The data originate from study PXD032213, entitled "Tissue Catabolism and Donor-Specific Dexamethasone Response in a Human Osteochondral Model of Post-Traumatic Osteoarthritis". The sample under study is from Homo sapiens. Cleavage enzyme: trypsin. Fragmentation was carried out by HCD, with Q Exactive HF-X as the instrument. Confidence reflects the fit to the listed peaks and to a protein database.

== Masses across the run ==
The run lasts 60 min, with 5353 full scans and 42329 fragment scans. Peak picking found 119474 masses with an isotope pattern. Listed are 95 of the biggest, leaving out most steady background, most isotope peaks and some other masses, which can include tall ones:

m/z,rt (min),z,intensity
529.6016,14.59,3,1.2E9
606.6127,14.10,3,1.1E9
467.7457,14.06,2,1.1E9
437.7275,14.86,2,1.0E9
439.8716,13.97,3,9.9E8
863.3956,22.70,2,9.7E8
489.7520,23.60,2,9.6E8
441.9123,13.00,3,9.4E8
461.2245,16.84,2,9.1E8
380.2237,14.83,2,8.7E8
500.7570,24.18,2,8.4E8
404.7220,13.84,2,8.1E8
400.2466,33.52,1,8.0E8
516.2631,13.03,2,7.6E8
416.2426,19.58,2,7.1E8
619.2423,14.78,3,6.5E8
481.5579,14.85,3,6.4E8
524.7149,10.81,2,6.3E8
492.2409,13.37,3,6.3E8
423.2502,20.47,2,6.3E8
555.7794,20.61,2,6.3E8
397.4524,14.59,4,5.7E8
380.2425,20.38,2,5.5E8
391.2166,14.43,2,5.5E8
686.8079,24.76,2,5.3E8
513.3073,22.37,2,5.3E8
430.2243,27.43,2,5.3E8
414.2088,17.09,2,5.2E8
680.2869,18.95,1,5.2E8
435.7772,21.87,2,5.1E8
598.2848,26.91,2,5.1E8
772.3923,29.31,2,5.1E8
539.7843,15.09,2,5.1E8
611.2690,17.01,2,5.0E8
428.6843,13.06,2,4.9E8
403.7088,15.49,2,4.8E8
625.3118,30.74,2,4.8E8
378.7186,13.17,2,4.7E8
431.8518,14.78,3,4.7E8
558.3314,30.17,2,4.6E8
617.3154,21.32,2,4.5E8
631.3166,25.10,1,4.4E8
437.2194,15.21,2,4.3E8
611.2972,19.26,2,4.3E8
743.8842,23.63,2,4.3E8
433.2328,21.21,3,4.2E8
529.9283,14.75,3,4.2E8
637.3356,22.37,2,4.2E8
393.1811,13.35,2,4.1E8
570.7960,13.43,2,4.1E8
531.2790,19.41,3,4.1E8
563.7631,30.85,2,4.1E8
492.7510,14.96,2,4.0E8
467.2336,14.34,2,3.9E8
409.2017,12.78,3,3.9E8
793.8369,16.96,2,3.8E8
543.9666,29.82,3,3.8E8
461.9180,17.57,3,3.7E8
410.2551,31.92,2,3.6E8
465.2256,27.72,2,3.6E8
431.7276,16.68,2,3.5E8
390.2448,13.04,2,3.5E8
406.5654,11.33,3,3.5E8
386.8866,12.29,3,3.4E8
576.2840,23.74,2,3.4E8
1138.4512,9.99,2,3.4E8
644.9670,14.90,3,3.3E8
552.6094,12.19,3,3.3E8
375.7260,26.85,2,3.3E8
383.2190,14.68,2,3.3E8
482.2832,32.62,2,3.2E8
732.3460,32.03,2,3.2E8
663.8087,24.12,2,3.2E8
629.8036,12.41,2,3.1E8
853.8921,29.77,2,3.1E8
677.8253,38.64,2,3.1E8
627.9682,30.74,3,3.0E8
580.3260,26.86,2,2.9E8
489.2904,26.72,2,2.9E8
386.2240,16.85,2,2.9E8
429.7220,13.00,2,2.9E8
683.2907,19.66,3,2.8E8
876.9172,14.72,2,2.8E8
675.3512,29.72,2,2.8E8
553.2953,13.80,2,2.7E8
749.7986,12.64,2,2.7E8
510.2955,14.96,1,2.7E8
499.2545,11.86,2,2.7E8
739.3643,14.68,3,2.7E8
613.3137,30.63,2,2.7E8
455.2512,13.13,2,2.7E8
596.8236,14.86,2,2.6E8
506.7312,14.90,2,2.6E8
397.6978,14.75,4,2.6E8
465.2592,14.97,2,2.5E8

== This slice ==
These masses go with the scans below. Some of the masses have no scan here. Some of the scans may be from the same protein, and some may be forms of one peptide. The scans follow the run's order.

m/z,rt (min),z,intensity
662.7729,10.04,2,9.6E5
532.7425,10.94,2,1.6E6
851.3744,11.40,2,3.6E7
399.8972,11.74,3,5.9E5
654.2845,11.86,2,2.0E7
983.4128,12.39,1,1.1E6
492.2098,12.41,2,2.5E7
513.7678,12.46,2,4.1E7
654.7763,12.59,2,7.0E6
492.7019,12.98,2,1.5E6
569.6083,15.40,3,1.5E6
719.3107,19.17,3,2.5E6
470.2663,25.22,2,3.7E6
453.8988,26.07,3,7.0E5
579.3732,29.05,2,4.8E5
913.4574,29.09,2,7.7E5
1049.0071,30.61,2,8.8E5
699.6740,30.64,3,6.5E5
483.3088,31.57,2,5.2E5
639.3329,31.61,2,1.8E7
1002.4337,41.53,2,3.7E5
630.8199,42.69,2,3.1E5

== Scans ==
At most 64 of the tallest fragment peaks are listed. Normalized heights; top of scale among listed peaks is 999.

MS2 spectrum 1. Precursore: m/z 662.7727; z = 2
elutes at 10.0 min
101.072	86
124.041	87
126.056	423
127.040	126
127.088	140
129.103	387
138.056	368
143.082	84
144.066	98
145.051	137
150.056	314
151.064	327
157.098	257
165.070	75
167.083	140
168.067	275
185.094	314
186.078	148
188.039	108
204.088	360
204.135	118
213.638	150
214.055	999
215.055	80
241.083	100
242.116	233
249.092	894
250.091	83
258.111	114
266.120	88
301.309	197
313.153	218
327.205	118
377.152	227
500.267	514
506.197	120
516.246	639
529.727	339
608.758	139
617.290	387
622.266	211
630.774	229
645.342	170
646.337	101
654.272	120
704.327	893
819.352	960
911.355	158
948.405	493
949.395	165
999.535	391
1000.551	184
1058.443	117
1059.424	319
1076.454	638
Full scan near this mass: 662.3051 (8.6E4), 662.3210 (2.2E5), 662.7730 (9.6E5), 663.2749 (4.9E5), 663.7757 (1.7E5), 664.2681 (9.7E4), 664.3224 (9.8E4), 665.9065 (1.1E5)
What each peak is:
y4+ 516.246
y5+ 617.290
y6+ 704.327
y7+ 819.352
y8+ 948.405
y9+ 1076.454
b2+ 249.092
b3+ 377.152
b4+ 506.197
y9-H2O+ 1058.443
y9-NH3+ 1059.424
y9-H2O++ 529.727
b2-CH4SO+ 185.094
b3-CH4SO+ 313.153
prec-CH4SO++ 630.774
prec-NH3++ 654.272
imm Q 101.072
Leading candidate: TM[Oxidation]QEN[Deamidated]STPRED
ID confidence: high, 99%
Also possible: none close

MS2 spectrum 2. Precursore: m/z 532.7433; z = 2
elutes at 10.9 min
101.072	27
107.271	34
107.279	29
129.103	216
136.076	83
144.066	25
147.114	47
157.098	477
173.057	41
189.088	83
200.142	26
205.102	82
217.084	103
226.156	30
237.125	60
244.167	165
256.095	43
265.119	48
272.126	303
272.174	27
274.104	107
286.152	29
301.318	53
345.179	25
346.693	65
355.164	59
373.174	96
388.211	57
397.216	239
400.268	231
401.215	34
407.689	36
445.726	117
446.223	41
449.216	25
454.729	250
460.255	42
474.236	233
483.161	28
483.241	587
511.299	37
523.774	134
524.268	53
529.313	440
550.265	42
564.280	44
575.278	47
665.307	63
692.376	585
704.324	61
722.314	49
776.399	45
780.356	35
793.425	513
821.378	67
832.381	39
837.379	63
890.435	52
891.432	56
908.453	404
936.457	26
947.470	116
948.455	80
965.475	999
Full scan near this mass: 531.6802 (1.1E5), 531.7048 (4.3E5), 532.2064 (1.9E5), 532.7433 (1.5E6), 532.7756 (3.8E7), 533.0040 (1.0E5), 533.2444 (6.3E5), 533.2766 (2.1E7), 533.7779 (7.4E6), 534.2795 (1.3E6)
What each peak is:
y2+ 272.174
y4+ 460.255
y5+ 575.278
y6+ 704.324
y7+ 832.381
y7-H2O++ 407.689
a2+ 205.102
imm Q 101.072
Leading candidate: TMQEN[Deamidated]STPR
ID confidence: low, 45%
Also possible: none close

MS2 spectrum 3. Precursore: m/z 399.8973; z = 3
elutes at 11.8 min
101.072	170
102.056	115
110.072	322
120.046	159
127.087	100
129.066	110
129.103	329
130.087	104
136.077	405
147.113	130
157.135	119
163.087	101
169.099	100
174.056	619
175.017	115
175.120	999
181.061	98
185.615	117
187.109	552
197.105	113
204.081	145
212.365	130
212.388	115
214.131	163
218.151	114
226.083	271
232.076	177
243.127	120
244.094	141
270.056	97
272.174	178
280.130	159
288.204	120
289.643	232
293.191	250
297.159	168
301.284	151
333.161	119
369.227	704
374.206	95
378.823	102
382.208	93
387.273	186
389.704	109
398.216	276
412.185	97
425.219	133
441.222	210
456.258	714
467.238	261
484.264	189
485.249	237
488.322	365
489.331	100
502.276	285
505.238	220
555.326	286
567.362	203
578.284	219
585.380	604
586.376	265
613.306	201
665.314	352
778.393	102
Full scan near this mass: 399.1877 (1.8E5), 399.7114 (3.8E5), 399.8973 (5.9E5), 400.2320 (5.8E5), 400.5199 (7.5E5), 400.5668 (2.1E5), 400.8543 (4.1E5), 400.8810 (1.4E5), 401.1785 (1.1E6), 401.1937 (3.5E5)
What each peak is:
y1+ 175.120
y2+ 288.204
y3+ 387.273
y4+ 488.322
y5+ 585.380
y5++ 293.191
b2+ 214.131
b4+ 398.216
b5+ 485.249
b5++ 243.127
b6+ 613.306
y5-H2O+ 567.362
y9-NH3++ 484.264
b2-NH3+ 197.105
b5-H2O+ 467.238
imm Q 101.072
Leading candidate: GRP[Oxidation]ASQPTVIR
ID confidence: medium, 75%
Also possible: none close

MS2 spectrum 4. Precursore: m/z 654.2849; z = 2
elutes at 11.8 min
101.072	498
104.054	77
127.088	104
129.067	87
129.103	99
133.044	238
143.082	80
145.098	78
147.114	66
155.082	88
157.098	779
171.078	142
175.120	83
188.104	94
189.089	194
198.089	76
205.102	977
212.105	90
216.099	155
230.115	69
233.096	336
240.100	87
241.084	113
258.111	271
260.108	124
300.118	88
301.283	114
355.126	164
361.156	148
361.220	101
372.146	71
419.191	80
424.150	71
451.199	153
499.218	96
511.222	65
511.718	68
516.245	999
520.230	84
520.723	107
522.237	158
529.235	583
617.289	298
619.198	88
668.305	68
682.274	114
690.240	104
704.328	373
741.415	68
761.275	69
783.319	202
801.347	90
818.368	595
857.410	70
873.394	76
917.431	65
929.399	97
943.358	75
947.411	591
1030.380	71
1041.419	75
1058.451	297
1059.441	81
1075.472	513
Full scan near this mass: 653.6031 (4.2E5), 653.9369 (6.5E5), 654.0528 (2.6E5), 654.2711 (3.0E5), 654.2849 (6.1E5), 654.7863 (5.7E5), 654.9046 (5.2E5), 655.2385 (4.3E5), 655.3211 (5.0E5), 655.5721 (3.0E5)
Compared with scan 1, the neutral mass is about 16.98 Da lighter. Recurring here: that scan's y4+, y5+ and y6+.
What each peak is:
y3+ 419.191
y4+ 516.245
y5+ 617.289
y6+ 704.328
y7+ 818.368
y8+ 947.411
y9+ 1075.472
b2+ 233.096
b3+ 361.156
y4-NH3+ 499.218
y7-NH3+ 801.347
y8-H2O+ 929.399
y9-NH3+ 1058.451
y9-H2O++ 529.235
a2+ 205.102
internal-ST-H2O 171.078
internal-ST 189.089
internal-QE-CO 230.115
internal-QE-H2O 240.100
internal-QE 258.111
internal-MQ 260.108
imm Q 101.072
imm M 104.054
Leading candidate: TMQENSTPRED
ID confidence: high, 99%
Also possible: none close

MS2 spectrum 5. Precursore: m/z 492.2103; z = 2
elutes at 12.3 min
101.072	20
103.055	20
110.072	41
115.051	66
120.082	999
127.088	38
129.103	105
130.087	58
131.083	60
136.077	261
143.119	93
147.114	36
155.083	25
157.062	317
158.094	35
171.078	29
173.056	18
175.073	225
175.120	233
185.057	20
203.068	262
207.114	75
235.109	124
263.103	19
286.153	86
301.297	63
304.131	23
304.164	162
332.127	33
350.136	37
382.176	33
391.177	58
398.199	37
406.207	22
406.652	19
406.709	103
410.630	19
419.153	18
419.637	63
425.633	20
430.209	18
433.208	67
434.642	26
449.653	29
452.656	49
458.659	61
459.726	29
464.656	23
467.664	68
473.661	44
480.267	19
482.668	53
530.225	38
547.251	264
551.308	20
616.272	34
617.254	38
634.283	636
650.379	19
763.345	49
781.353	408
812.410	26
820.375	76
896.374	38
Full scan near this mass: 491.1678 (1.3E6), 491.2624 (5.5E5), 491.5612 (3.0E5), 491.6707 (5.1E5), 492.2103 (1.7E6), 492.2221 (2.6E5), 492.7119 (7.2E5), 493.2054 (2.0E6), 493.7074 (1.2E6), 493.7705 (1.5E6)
What each peak is:
y1+ 175.120
y2+ 304.164
y3+ 433.208
y4+ 547.251
y5+ 634.283
y6+ 781.353
y6++ 391.177
y7+ 896.374
b2+ 203.068
b3+ 350.136
y1-NH3+ 158.094
y2-H2O+ 286.153
y4-NH3+ 530.225
y5-H2O+ 616.272
y5-NH3+ 617.254
y6-H2O+ 763.345
y6-H2O++ 382.176
b2-H2O+ 185.057
b3-H2O+ 332.127
a2+ 175.073
internal-FS-CO 207.114
internal-FS 235.109
internal-DF 263.103
imm F 120.082
Leading candidate: SDFSNEER
ID confidence: high, 99%
Also possible: none close

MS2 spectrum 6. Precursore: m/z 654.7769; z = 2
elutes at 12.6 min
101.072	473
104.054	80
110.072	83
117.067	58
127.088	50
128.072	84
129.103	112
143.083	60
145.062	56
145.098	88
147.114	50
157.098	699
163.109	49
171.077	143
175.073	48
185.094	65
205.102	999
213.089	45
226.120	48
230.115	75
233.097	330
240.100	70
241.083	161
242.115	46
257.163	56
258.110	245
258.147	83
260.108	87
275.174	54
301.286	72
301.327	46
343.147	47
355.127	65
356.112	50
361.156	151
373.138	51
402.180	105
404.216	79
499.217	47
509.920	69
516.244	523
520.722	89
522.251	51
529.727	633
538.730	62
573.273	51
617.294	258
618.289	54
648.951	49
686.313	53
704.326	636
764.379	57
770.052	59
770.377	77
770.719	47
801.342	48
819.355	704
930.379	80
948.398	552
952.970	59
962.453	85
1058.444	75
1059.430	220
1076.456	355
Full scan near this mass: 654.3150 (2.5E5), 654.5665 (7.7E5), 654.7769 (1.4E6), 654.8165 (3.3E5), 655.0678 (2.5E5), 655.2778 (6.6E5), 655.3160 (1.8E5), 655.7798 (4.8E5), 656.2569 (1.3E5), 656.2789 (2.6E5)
Compared with scan 4, the neutral mass is about 0.98 Da heavier. Recurring here: that scan's b2+, b3+, y4+, y5+ and y6+. Moved by the same mass: scan 4's y7+ to 819.355, y8+ to 948.398, y9+ to 1076.456.
What each peak is:
y4+ 516.244
y5+ 617.294
y6+ 704.326
y7+ 819.355
y8+ 948.398
y9+ 1076.456
y9++ 538.730
b2+ 233.097
b3+ 361.156
y4-NH3+ 499.217
y6-H2O+ 686.313
y7-H2O+ 801.342
y8-H2O+ 930.379
y9-H2O+ 1058.444
y9-NH3+ 1059.430
y9-H2O++ 529.727
b3-H2O+ 343.147
a2+ 205.102
internal-QE-CO 230.115
internal-QE-H2O 240.100
internal-QE 258.110
internal-MQ 260.108
internal-QEN[Deamidated]-H2O 355.127
internal-QEN[Deamidated] 373.138
imm Q 101.072
imm M 104.054
Leading candidate: TMQEN[Deamidated]STPRED
ID confidence: high, 99%
Also possible: none close

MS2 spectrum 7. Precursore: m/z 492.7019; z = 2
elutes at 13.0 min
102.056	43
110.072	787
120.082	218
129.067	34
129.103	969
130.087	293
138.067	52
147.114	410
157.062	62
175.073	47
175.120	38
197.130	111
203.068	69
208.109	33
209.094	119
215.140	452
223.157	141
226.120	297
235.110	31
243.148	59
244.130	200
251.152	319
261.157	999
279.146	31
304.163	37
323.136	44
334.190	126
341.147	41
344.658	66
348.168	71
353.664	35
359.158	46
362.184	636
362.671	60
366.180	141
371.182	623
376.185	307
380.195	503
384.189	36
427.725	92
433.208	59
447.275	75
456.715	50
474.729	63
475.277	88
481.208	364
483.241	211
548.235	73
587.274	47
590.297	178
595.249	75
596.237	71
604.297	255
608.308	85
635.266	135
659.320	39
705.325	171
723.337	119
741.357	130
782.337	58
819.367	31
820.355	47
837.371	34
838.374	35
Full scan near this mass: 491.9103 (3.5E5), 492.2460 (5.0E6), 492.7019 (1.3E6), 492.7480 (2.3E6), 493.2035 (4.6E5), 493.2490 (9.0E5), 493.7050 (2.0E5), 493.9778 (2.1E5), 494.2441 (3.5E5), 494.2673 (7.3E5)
Compared with scan 5, the neutral mass is about 0.98 Da heavier. Recurring here: scan 5's b2+, y1+, y2+ and y3+. Moved by the same mass: scan 5's y4+ to 548.235, y5+ to 635.266, y6+ to 782.337.
What each peak is:
y1+ 175.120
y2+ 304.163
y3+ 433.208
y4+ 548.235
y5+ 635.266
y6+ 782.337
b2+ 203.068
a2+ 175.073
imm E 102.056
imm F 120.082
Leading candidate: SDFSN[Deamidated]EER
ID confidence: fairly high, 90%
Also possible: none close

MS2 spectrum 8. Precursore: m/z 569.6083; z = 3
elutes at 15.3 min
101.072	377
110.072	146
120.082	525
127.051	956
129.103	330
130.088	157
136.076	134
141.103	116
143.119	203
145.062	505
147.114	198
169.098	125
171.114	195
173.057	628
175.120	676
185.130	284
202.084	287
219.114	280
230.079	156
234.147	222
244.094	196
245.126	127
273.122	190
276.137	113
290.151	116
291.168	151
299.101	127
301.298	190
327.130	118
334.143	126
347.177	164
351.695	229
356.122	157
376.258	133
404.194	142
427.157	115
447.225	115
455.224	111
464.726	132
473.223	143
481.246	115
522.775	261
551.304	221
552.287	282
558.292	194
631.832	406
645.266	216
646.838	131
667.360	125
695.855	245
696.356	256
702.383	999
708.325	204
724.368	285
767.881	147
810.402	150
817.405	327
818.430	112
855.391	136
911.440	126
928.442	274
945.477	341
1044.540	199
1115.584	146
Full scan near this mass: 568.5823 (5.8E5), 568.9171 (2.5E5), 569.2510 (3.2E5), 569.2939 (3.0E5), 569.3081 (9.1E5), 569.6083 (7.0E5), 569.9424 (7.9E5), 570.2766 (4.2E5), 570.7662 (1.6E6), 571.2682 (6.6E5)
What each peak is:
y1+ 147.114
y3+ 376.258
y6+ 702.383
y6++ 351.695
y7+ 817.405
y8+ 945.477
y9+ 1044.540
y9++ 522.775
y10+ 1115.584
y10++ 558.292
y11++ 631.832
y13++ 695.855
y14++ 724.368
y15++ 767.881
b2+ 173.057
y1-H2O+ 129.103
y1-NH3+ 130.088
y8-NH3+ 928.442
y8-NH3++ 464.726
b4-H2O+ 299.101
b5-H2O+ 356.122
b6-H2O+ 427.157
b8-H2O+ 645.266
a2+ 145.062
internal-AV-CO 143.119
internal-AV 171.114
internal-SGG 202.084
internal-AF 219.114
internal-ND 230.079
internal-QD 244.094
internal-SGGA 273.122
internal-GAF 276.137
internal-AFA 290.151
internal-DPN 327.130
imm Q 101.072
imm F 120.082
y13++ isotope 696.356
Leading candidate: GDSGGAFAVQDPNDKTK
ID confidence: high, 99%
Also possible: none close

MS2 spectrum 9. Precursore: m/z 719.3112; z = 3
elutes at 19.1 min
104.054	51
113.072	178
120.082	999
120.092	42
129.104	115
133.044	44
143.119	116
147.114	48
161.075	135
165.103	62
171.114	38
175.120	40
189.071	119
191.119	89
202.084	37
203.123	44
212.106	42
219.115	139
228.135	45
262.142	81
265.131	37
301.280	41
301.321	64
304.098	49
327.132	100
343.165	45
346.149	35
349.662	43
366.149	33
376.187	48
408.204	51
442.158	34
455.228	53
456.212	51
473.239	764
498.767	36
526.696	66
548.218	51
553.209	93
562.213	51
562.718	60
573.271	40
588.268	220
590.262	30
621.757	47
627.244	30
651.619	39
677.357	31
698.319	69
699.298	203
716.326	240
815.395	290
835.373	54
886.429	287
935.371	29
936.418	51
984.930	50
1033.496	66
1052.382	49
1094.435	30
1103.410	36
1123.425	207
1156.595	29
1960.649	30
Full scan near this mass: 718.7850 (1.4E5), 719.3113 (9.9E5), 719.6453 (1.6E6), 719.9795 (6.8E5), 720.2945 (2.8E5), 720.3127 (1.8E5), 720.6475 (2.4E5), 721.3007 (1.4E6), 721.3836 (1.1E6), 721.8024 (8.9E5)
What each peak is:
y1+ 147.114
y2+ 262.142
y3+ 376.187
y4+ 473.239
y5+ 588.268
y6+ 716.326
y7+ 815.395
y7++ 408.204
y8+ 886.429
y9+ 1033.496
b2+ 189.071
b3+ 304.098
b11+ 1052.382
b11++ 526.696
b12+ 1123.425
b12++ 562.213
y1-H2O+ 129.104
y4-H2O+ 455.228
y4-NH3+ 456.212
y6-H2O+ 698.319
y6-NH3+ 699.298
y6-H2O++ 349.662
b12-H2O++ 553.209
b13-NH3++ 627.244
a2+ 161.075
internal-AV-CO 143.119
internal-AV 171.114
internal-AF-CO 191.119
internal-SGG 202.084
internal-PN 212.106
internal-AF 219.115
internal-VQ 228.135
internal-DPN 327.132
internal-VQD 343.165
internal-DPND 442.158
imm M 104.054
imm F 120.082
imm C(cam) 133.044
b12++ isotope 562.718
Leading candidate: GMDSC[Carbamidomethyl]KGDSGGAFAVQDPNDK
ID confidence: high, 99%
Also possible: none close

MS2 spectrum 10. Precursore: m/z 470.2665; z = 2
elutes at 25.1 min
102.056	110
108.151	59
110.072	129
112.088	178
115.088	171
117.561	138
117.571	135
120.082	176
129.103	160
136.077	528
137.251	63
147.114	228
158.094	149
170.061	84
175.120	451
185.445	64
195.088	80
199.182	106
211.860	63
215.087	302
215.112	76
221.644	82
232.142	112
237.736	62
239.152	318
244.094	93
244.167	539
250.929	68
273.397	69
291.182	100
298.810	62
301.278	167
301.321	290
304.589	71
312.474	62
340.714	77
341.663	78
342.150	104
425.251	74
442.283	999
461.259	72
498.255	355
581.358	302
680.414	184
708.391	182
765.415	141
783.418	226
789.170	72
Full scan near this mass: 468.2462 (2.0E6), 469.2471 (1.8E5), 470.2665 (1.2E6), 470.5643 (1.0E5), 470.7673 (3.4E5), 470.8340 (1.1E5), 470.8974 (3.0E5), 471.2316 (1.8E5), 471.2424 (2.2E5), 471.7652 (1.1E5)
What each peak is:
y1+ 175.120
y2+ 232.142
y4+ 442.283
y4++ 221.644
b3+ 342.150
b4+ 498.255
b6+ 708.391
b7+ 765.415
y1-NH3+ 158.094
y2-NH3+ 215.112
y4-NH3+ 425.251
y5-NH3+ 581.358
y5-NH3++ 291.182
y6-NH3++ 340.714
a2+ 215.087
prec-H2O++ 461.259
imm R-NH3 112.088
Leading candidate: C[Pyro-carbamidomethyl]VVRPLGR
ID confidence: low, 50%
Also possible: none close

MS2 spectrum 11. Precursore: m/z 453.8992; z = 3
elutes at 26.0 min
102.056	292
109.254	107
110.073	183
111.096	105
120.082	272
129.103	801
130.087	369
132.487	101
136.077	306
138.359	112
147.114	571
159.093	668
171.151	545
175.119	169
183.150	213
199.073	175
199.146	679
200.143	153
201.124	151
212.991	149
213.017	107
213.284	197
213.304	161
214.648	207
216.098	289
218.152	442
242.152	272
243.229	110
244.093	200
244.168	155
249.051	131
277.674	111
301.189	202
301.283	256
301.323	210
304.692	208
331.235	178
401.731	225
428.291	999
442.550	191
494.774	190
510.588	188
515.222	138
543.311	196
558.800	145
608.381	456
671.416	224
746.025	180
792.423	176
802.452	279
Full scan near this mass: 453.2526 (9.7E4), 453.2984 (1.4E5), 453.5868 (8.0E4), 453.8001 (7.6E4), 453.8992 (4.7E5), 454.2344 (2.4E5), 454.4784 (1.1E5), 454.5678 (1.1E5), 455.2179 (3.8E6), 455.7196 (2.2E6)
What each peak is:
y1+ 147.114
y2+ 218.152
y3+ 331.235
y4+ 428.291
y4++ 214.648
y5+ 543.311
y6+ 671.416
y7+ 802.452
y7++ 401.731
y8++ 494.774
y10++ 558.800
b2+ 244.093
b9++ 515.222
y1-H2O+ 129.103
y1-NH3+ 130.087
y2-NH3+ 201.124
a2+ 216.098
imm E 102.056
imm W 159.093
Leading candidate: NEGAWMKDPLAK
ID confidence: high, 99%
Also possible: none close

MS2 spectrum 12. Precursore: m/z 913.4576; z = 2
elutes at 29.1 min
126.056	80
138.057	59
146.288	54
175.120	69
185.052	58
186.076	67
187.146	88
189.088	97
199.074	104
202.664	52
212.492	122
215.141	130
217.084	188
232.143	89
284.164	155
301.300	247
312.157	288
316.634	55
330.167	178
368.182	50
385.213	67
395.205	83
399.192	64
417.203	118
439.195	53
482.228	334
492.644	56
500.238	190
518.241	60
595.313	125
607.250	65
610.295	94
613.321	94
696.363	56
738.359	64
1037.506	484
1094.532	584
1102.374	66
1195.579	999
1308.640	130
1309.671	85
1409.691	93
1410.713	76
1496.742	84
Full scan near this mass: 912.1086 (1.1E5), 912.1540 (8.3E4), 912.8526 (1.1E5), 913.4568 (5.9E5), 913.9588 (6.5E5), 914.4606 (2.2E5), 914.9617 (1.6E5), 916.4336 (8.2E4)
What each peak is:
y1+ 175.120
y2+ 232.143
y3+ 395.205
y5+ 610.295
y6+ 738.359
y9+ 1037.506
y10+ 1094.532
y11+ 1195.579
y12+ 1308.640
y13+ 1409.691
y14+ 1496.742
b2+ 217.084
b3+ 330.167
b4+ 417.203
b5+ 518.241
y13-H2O++ 696.363
b2-H2O+ 199.074
b3-H2O+ 312.157
b4-H2O+ 399.192
b5-H2O+ 500.238
b6-H2O+ 613.321
a2+ 189.088
internal-TL-CO 187.146
internal-TL 215.141
Leading candidate: DTLSTITGPTTQNTYGR
ID confidence: high, 99%
Also possible: none close

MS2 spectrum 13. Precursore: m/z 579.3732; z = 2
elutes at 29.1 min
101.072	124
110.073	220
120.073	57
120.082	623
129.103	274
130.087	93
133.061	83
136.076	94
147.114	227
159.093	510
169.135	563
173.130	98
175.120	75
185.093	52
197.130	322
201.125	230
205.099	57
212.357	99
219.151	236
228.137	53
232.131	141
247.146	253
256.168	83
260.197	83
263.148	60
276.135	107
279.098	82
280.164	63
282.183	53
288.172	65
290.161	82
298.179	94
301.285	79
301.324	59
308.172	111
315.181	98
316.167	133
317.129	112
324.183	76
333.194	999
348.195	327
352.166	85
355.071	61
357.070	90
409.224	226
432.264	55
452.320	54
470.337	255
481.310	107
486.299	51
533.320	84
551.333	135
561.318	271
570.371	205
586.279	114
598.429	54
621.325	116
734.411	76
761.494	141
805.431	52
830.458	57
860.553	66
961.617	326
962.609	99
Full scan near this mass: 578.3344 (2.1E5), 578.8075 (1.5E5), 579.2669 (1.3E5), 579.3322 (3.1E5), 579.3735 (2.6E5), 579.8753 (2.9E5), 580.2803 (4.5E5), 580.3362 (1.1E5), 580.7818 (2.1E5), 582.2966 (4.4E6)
What each peak is:
y1+ 147.114
y2+ 260.197
y4+ 470.337
y5+ 598.429
y6+ 761.494
y7+ 860.553
y8+ 961.617
y8++ 481.310
b2+ 197.130
b3+ 298.179
y1-H2O+ 129.103
y1-NH3+ 130.087
b3-H2O+ 280.164
a2+ 169.135
prec-H2O++ 570.371
imm Y 136.076
Leading candidate: PVTVYKPIIK
ID confidence: high, 99%
Also possible: none close

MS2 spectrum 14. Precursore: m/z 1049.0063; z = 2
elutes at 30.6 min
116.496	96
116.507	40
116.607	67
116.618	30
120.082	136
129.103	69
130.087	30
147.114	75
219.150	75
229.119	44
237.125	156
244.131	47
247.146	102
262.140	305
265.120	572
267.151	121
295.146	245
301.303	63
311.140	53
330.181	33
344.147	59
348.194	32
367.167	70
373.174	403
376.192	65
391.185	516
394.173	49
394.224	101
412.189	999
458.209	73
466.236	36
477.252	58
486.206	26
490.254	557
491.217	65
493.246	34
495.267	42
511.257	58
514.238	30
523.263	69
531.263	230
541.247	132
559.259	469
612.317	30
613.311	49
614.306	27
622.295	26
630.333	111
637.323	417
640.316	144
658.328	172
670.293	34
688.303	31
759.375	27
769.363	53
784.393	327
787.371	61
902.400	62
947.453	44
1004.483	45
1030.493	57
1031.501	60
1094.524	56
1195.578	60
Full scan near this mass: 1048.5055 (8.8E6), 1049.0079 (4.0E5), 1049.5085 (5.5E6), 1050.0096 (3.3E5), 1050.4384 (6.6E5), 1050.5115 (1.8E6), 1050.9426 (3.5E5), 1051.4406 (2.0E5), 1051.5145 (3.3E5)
What each peak is:
y10+ 1094.524
y11+ 1195.578
b6+ 688.303
b6-H2O+ 670.293
b9-H2O++ 493.246
Leading candidate: C[Pyro-carbamidomethyl]KDTLSTITGPTTQNTYGR
ID confidence: very low, 35%
Also possible: none close

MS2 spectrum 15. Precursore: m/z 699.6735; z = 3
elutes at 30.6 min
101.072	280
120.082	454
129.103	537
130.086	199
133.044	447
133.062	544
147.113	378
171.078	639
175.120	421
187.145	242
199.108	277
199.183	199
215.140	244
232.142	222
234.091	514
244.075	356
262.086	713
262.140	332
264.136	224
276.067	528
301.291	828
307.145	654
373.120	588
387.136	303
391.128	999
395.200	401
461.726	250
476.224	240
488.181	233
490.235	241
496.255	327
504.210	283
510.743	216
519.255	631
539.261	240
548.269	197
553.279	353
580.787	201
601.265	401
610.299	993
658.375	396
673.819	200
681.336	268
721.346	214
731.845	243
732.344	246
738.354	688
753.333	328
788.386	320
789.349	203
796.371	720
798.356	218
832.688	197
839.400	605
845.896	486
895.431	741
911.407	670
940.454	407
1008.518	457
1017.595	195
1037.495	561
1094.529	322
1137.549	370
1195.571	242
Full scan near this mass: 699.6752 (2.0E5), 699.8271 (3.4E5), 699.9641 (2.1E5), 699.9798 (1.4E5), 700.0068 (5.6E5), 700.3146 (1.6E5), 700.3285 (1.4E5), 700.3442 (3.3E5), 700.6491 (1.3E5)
Against scan 12, the neutral mass is about 271.10 Da heavier. Recurring here: that scan's y1+, y2+, y3+, y5+, y6+, y9+, y10+ and y11+. Shifted by that mass: that scan's b2+ to 488.181 (b4+ here), b3+ to 601.265 (b5+ here), b5+ to 789.349 (b7+ here).
What each peak is:
y1+ 175.120
y2+ 232.142
y3+ 395.200
y4+ 496.255
y5+ 610.299
y6+ 738.354
y7+ 839.400
y8+ 940.454
y9+ 1037.495
y9++ 519.255
y10+ 1094.529
y11+ 1195.571
b3+ 387.136
b4+ 488.181
b5+ 601.265
b7+ 789.349
y8-H2O++ 461.726
y9-NH3++ 510.743
y10-NH3++ 539.261
imm Q 101.072
Leading candidate: C[Pyro-carbamidomethyl]KDTLSTITGPTTQNTYGR
ID confidence: medium, 70%
Also possible: none close

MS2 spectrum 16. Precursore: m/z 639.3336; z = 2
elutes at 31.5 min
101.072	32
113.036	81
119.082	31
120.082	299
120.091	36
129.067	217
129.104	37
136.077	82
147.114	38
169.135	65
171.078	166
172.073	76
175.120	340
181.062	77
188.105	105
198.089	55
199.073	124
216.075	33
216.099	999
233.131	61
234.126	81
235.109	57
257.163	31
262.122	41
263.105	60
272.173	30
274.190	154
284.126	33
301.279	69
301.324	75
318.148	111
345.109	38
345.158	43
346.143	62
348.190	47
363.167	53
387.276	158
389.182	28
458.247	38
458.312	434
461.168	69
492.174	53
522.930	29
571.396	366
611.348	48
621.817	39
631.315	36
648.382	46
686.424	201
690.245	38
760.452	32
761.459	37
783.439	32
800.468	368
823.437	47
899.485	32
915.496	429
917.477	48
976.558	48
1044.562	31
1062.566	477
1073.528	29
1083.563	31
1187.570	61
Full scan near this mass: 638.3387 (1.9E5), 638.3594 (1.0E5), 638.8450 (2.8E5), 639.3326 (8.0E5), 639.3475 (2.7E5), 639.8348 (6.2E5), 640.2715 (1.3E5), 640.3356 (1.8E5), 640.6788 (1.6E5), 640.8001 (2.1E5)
What each peak is:
y1+ 175.120
y2+ 274.190
y3+ 387.276
y4+ 458.312
y5+ 571.396
y6+ 686.424
y7+ 800.468
y8+ 915.496
y8++ 458.247
y9+ 1062.566
b2+ 216.099
b3+ 363.167
y2-NH3+ 257.163
y7-NH3+ 783.439
y9-H2O+ 1044.562
b2-H2O+ 198.089
b2-NH3+ 199.073
b3-H2O+ 345.158
b3-NH3+ 346.143
b4-NH3+ 461.168
b6-NH3+ 690.245
a2+ 188.105
internal-NF-CO 234.126
internal-FD-CO 235.109
internal-NF 262.122
internal-FD 263.105
internal-DND 345.109
internal-FDND 492.174
imm F 120.082
Leading candidate: TNFDNDIALVR
ID confidence: high, 99%
Also possible: none close

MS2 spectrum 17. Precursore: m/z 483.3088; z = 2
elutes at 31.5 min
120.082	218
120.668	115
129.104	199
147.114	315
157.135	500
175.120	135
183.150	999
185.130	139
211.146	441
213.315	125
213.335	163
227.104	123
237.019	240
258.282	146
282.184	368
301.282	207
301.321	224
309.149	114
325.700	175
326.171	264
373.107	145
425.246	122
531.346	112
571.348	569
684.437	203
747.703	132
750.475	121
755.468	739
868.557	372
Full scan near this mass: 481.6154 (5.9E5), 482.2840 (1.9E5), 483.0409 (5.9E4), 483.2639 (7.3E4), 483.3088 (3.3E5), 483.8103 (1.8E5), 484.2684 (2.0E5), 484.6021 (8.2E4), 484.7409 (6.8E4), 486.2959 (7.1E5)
What each peak is:
y1+ 147.114
y5+ 571.348
y6+ 684.437
y7+ 755.468
y8+ 868.557
b2+ 211.146
b3+ 282.184
y1-H2O+ 129.104
a2+ 183.150
internal-LA-CO 157.135
internal-LA 185.130
internal-PE 227.104
internal-PEVV 425.246
Leading candidate: PLALPEVVK
ID confidence: high, 99%
Also possible: none close

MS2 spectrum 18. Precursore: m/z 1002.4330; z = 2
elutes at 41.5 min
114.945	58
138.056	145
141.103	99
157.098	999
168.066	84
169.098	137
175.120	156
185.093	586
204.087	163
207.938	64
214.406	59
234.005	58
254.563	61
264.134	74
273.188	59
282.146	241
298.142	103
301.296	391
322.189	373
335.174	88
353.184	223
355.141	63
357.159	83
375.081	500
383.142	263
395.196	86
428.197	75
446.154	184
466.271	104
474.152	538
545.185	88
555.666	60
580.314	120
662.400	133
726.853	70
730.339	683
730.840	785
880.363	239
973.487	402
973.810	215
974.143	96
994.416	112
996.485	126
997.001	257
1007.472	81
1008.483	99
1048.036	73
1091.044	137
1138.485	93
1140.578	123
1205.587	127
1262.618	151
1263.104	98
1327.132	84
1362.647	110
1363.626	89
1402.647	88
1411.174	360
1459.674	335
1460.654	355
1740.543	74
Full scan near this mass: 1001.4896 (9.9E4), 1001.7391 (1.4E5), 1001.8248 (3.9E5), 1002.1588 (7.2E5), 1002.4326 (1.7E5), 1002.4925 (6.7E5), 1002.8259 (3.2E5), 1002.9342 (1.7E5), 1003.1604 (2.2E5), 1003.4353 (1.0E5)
What each peak is:
y1+ 175.120
y2+ 322.189
y7+ 880.363
y8+ 994.416
y13+ 1459.674
y13++ 730.339
b3+ 375.081
b4+ 474.152
b5+ 545.185
a4+ 446.154
internal-PPS-H2O 264.134
internal-PPS 282.146
internal-APPS 353.184
internal-C[Carbamidomethyl]VAP 428.197
internal-PPSAL 466.271
internal-PPSALN 580.314
y13++ isotope 730.840
Leading candidate: C[Pyro-carbamidomethyl]AC[Carbamidomethyl]VAPPSALNPC[Carbamidomethyl]EGDFR
ID confidence: low, 40%
Also possible: none close

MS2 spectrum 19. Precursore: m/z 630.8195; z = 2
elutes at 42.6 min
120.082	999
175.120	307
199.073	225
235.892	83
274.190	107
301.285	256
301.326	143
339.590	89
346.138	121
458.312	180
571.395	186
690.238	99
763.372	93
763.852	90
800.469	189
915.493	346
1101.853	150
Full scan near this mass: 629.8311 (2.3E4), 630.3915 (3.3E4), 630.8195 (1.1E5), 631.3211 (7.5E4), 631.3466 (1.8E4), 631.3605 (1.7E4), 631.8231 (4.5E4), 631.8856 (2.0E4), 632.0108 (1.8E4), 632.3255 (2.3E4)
Against scan 16, this peptide measures about 17.03 Da lighter. Recurring here: that scan's y1+, y2+, y4+, y5+, y7+ and y8+. Shifted by that mass: that scan's b2+ to 199.073, b3+ to 346.138.
What each peak is:
y1+ 175.120
y2+ 274.190
y4+ 458.312
y5+ 571.395
y7+ 800.469
y8+ 915.493
b2+ 199.073
b3+ 346.138
b6+ 690.238
imm F 120.082
Leading candidate: TN[Ammonia-loss]FDNDIALVR
ID confidence: medium, 75%
Also possible: none close

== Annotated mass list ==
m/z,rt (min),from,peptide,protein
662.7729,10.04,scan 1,TM[Oxidation]QEN[Deamidated]STPRED,C1S
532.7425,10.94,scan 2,TMQEN[Deamidated]STPR (only a guess),"C1S, if the peptide is right"
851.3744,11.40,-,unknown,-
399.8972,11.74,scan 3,GRP[Oxidation]ASQPTVIR (uncertain),"OLFML2B, if the peptide is right"
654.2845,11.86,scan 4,TMQENSTPRED,C1S
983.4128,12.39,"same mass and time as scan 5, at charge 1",SDFSNEER,C1S (or a close relative)
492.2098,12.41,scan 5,SDFSNEER,C1S (or a close relative)
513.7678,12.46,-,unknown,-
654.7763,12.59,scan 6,TMQEN[Deamidated]STPRED,C1S
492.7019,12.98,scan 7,SDFSN[Deamidated]EER,C1S (or a close relative)
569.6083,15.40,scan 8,GDSGGAFAVQDPNDKTK,C1S
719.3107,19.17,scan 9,GMDSC[Carbamidomethyl]KGDSGGAFAVQDPNDK,C1S
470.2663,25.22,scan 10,C[Pyro-carbamidomethyl]VVRPLGR (uncertain),"OLFML2B, if the peptide is right"
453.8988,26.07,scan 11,NEGAWMKDPLAK,OLFML2B
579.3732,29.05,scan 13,PVTVYKPIIK,a variant or close relative of POSTN
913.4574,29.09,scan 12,DTLSTITGPTTQNTYGR,OLFML2B
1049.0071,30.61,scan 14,C[Pyro-carbamidomethyl]KDTLSTITGPTTQNTYGR (only a guess),"OLFML2B, if the peptide is right"
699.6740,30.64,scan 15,C[Pyro-carbamidomethyl]KDTLSTITGPTTQNTYGR (uncertain),"OLFML2B, if the peptide is right"
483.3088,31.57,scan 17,PLALPEVVK,OLFML2B
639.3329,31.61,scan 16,TNFDNDIALVR,C1S
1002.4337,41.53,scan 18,C[Pyro-carbamidomethyl]AC[Carbamidomethyl]VAPPSALNPC[Carbamidomethyl]EGDFR (only a guess),"OLFML2B, if the peptide is right"
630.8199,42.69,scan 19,TN[Ammonia-loss]FDNDIALVR (uncertain),"C1S, if the peptide is right"

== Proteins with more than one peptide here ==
- Scans 1, 4, 5, 6, 7, 8, 9 and 16: 5 peptides of Complement C1s subcomponent (C1S, P09871). These scans cover residues 112-119, 524-534, 624-646 and 678-688 of its 688 residues. 1 of the peptides could also come from a close relative. Scans 2 and 19 may belong here too.
- Scans 11, 12 and 17: 3 peptides of Olfactomedin-like protein 2B (OLFML2B, Q68BL8). These scans cover residues 266-274 and 496-524 of its 750 residues. Scans 3, 10, 14, 15 and 18 may belong here too.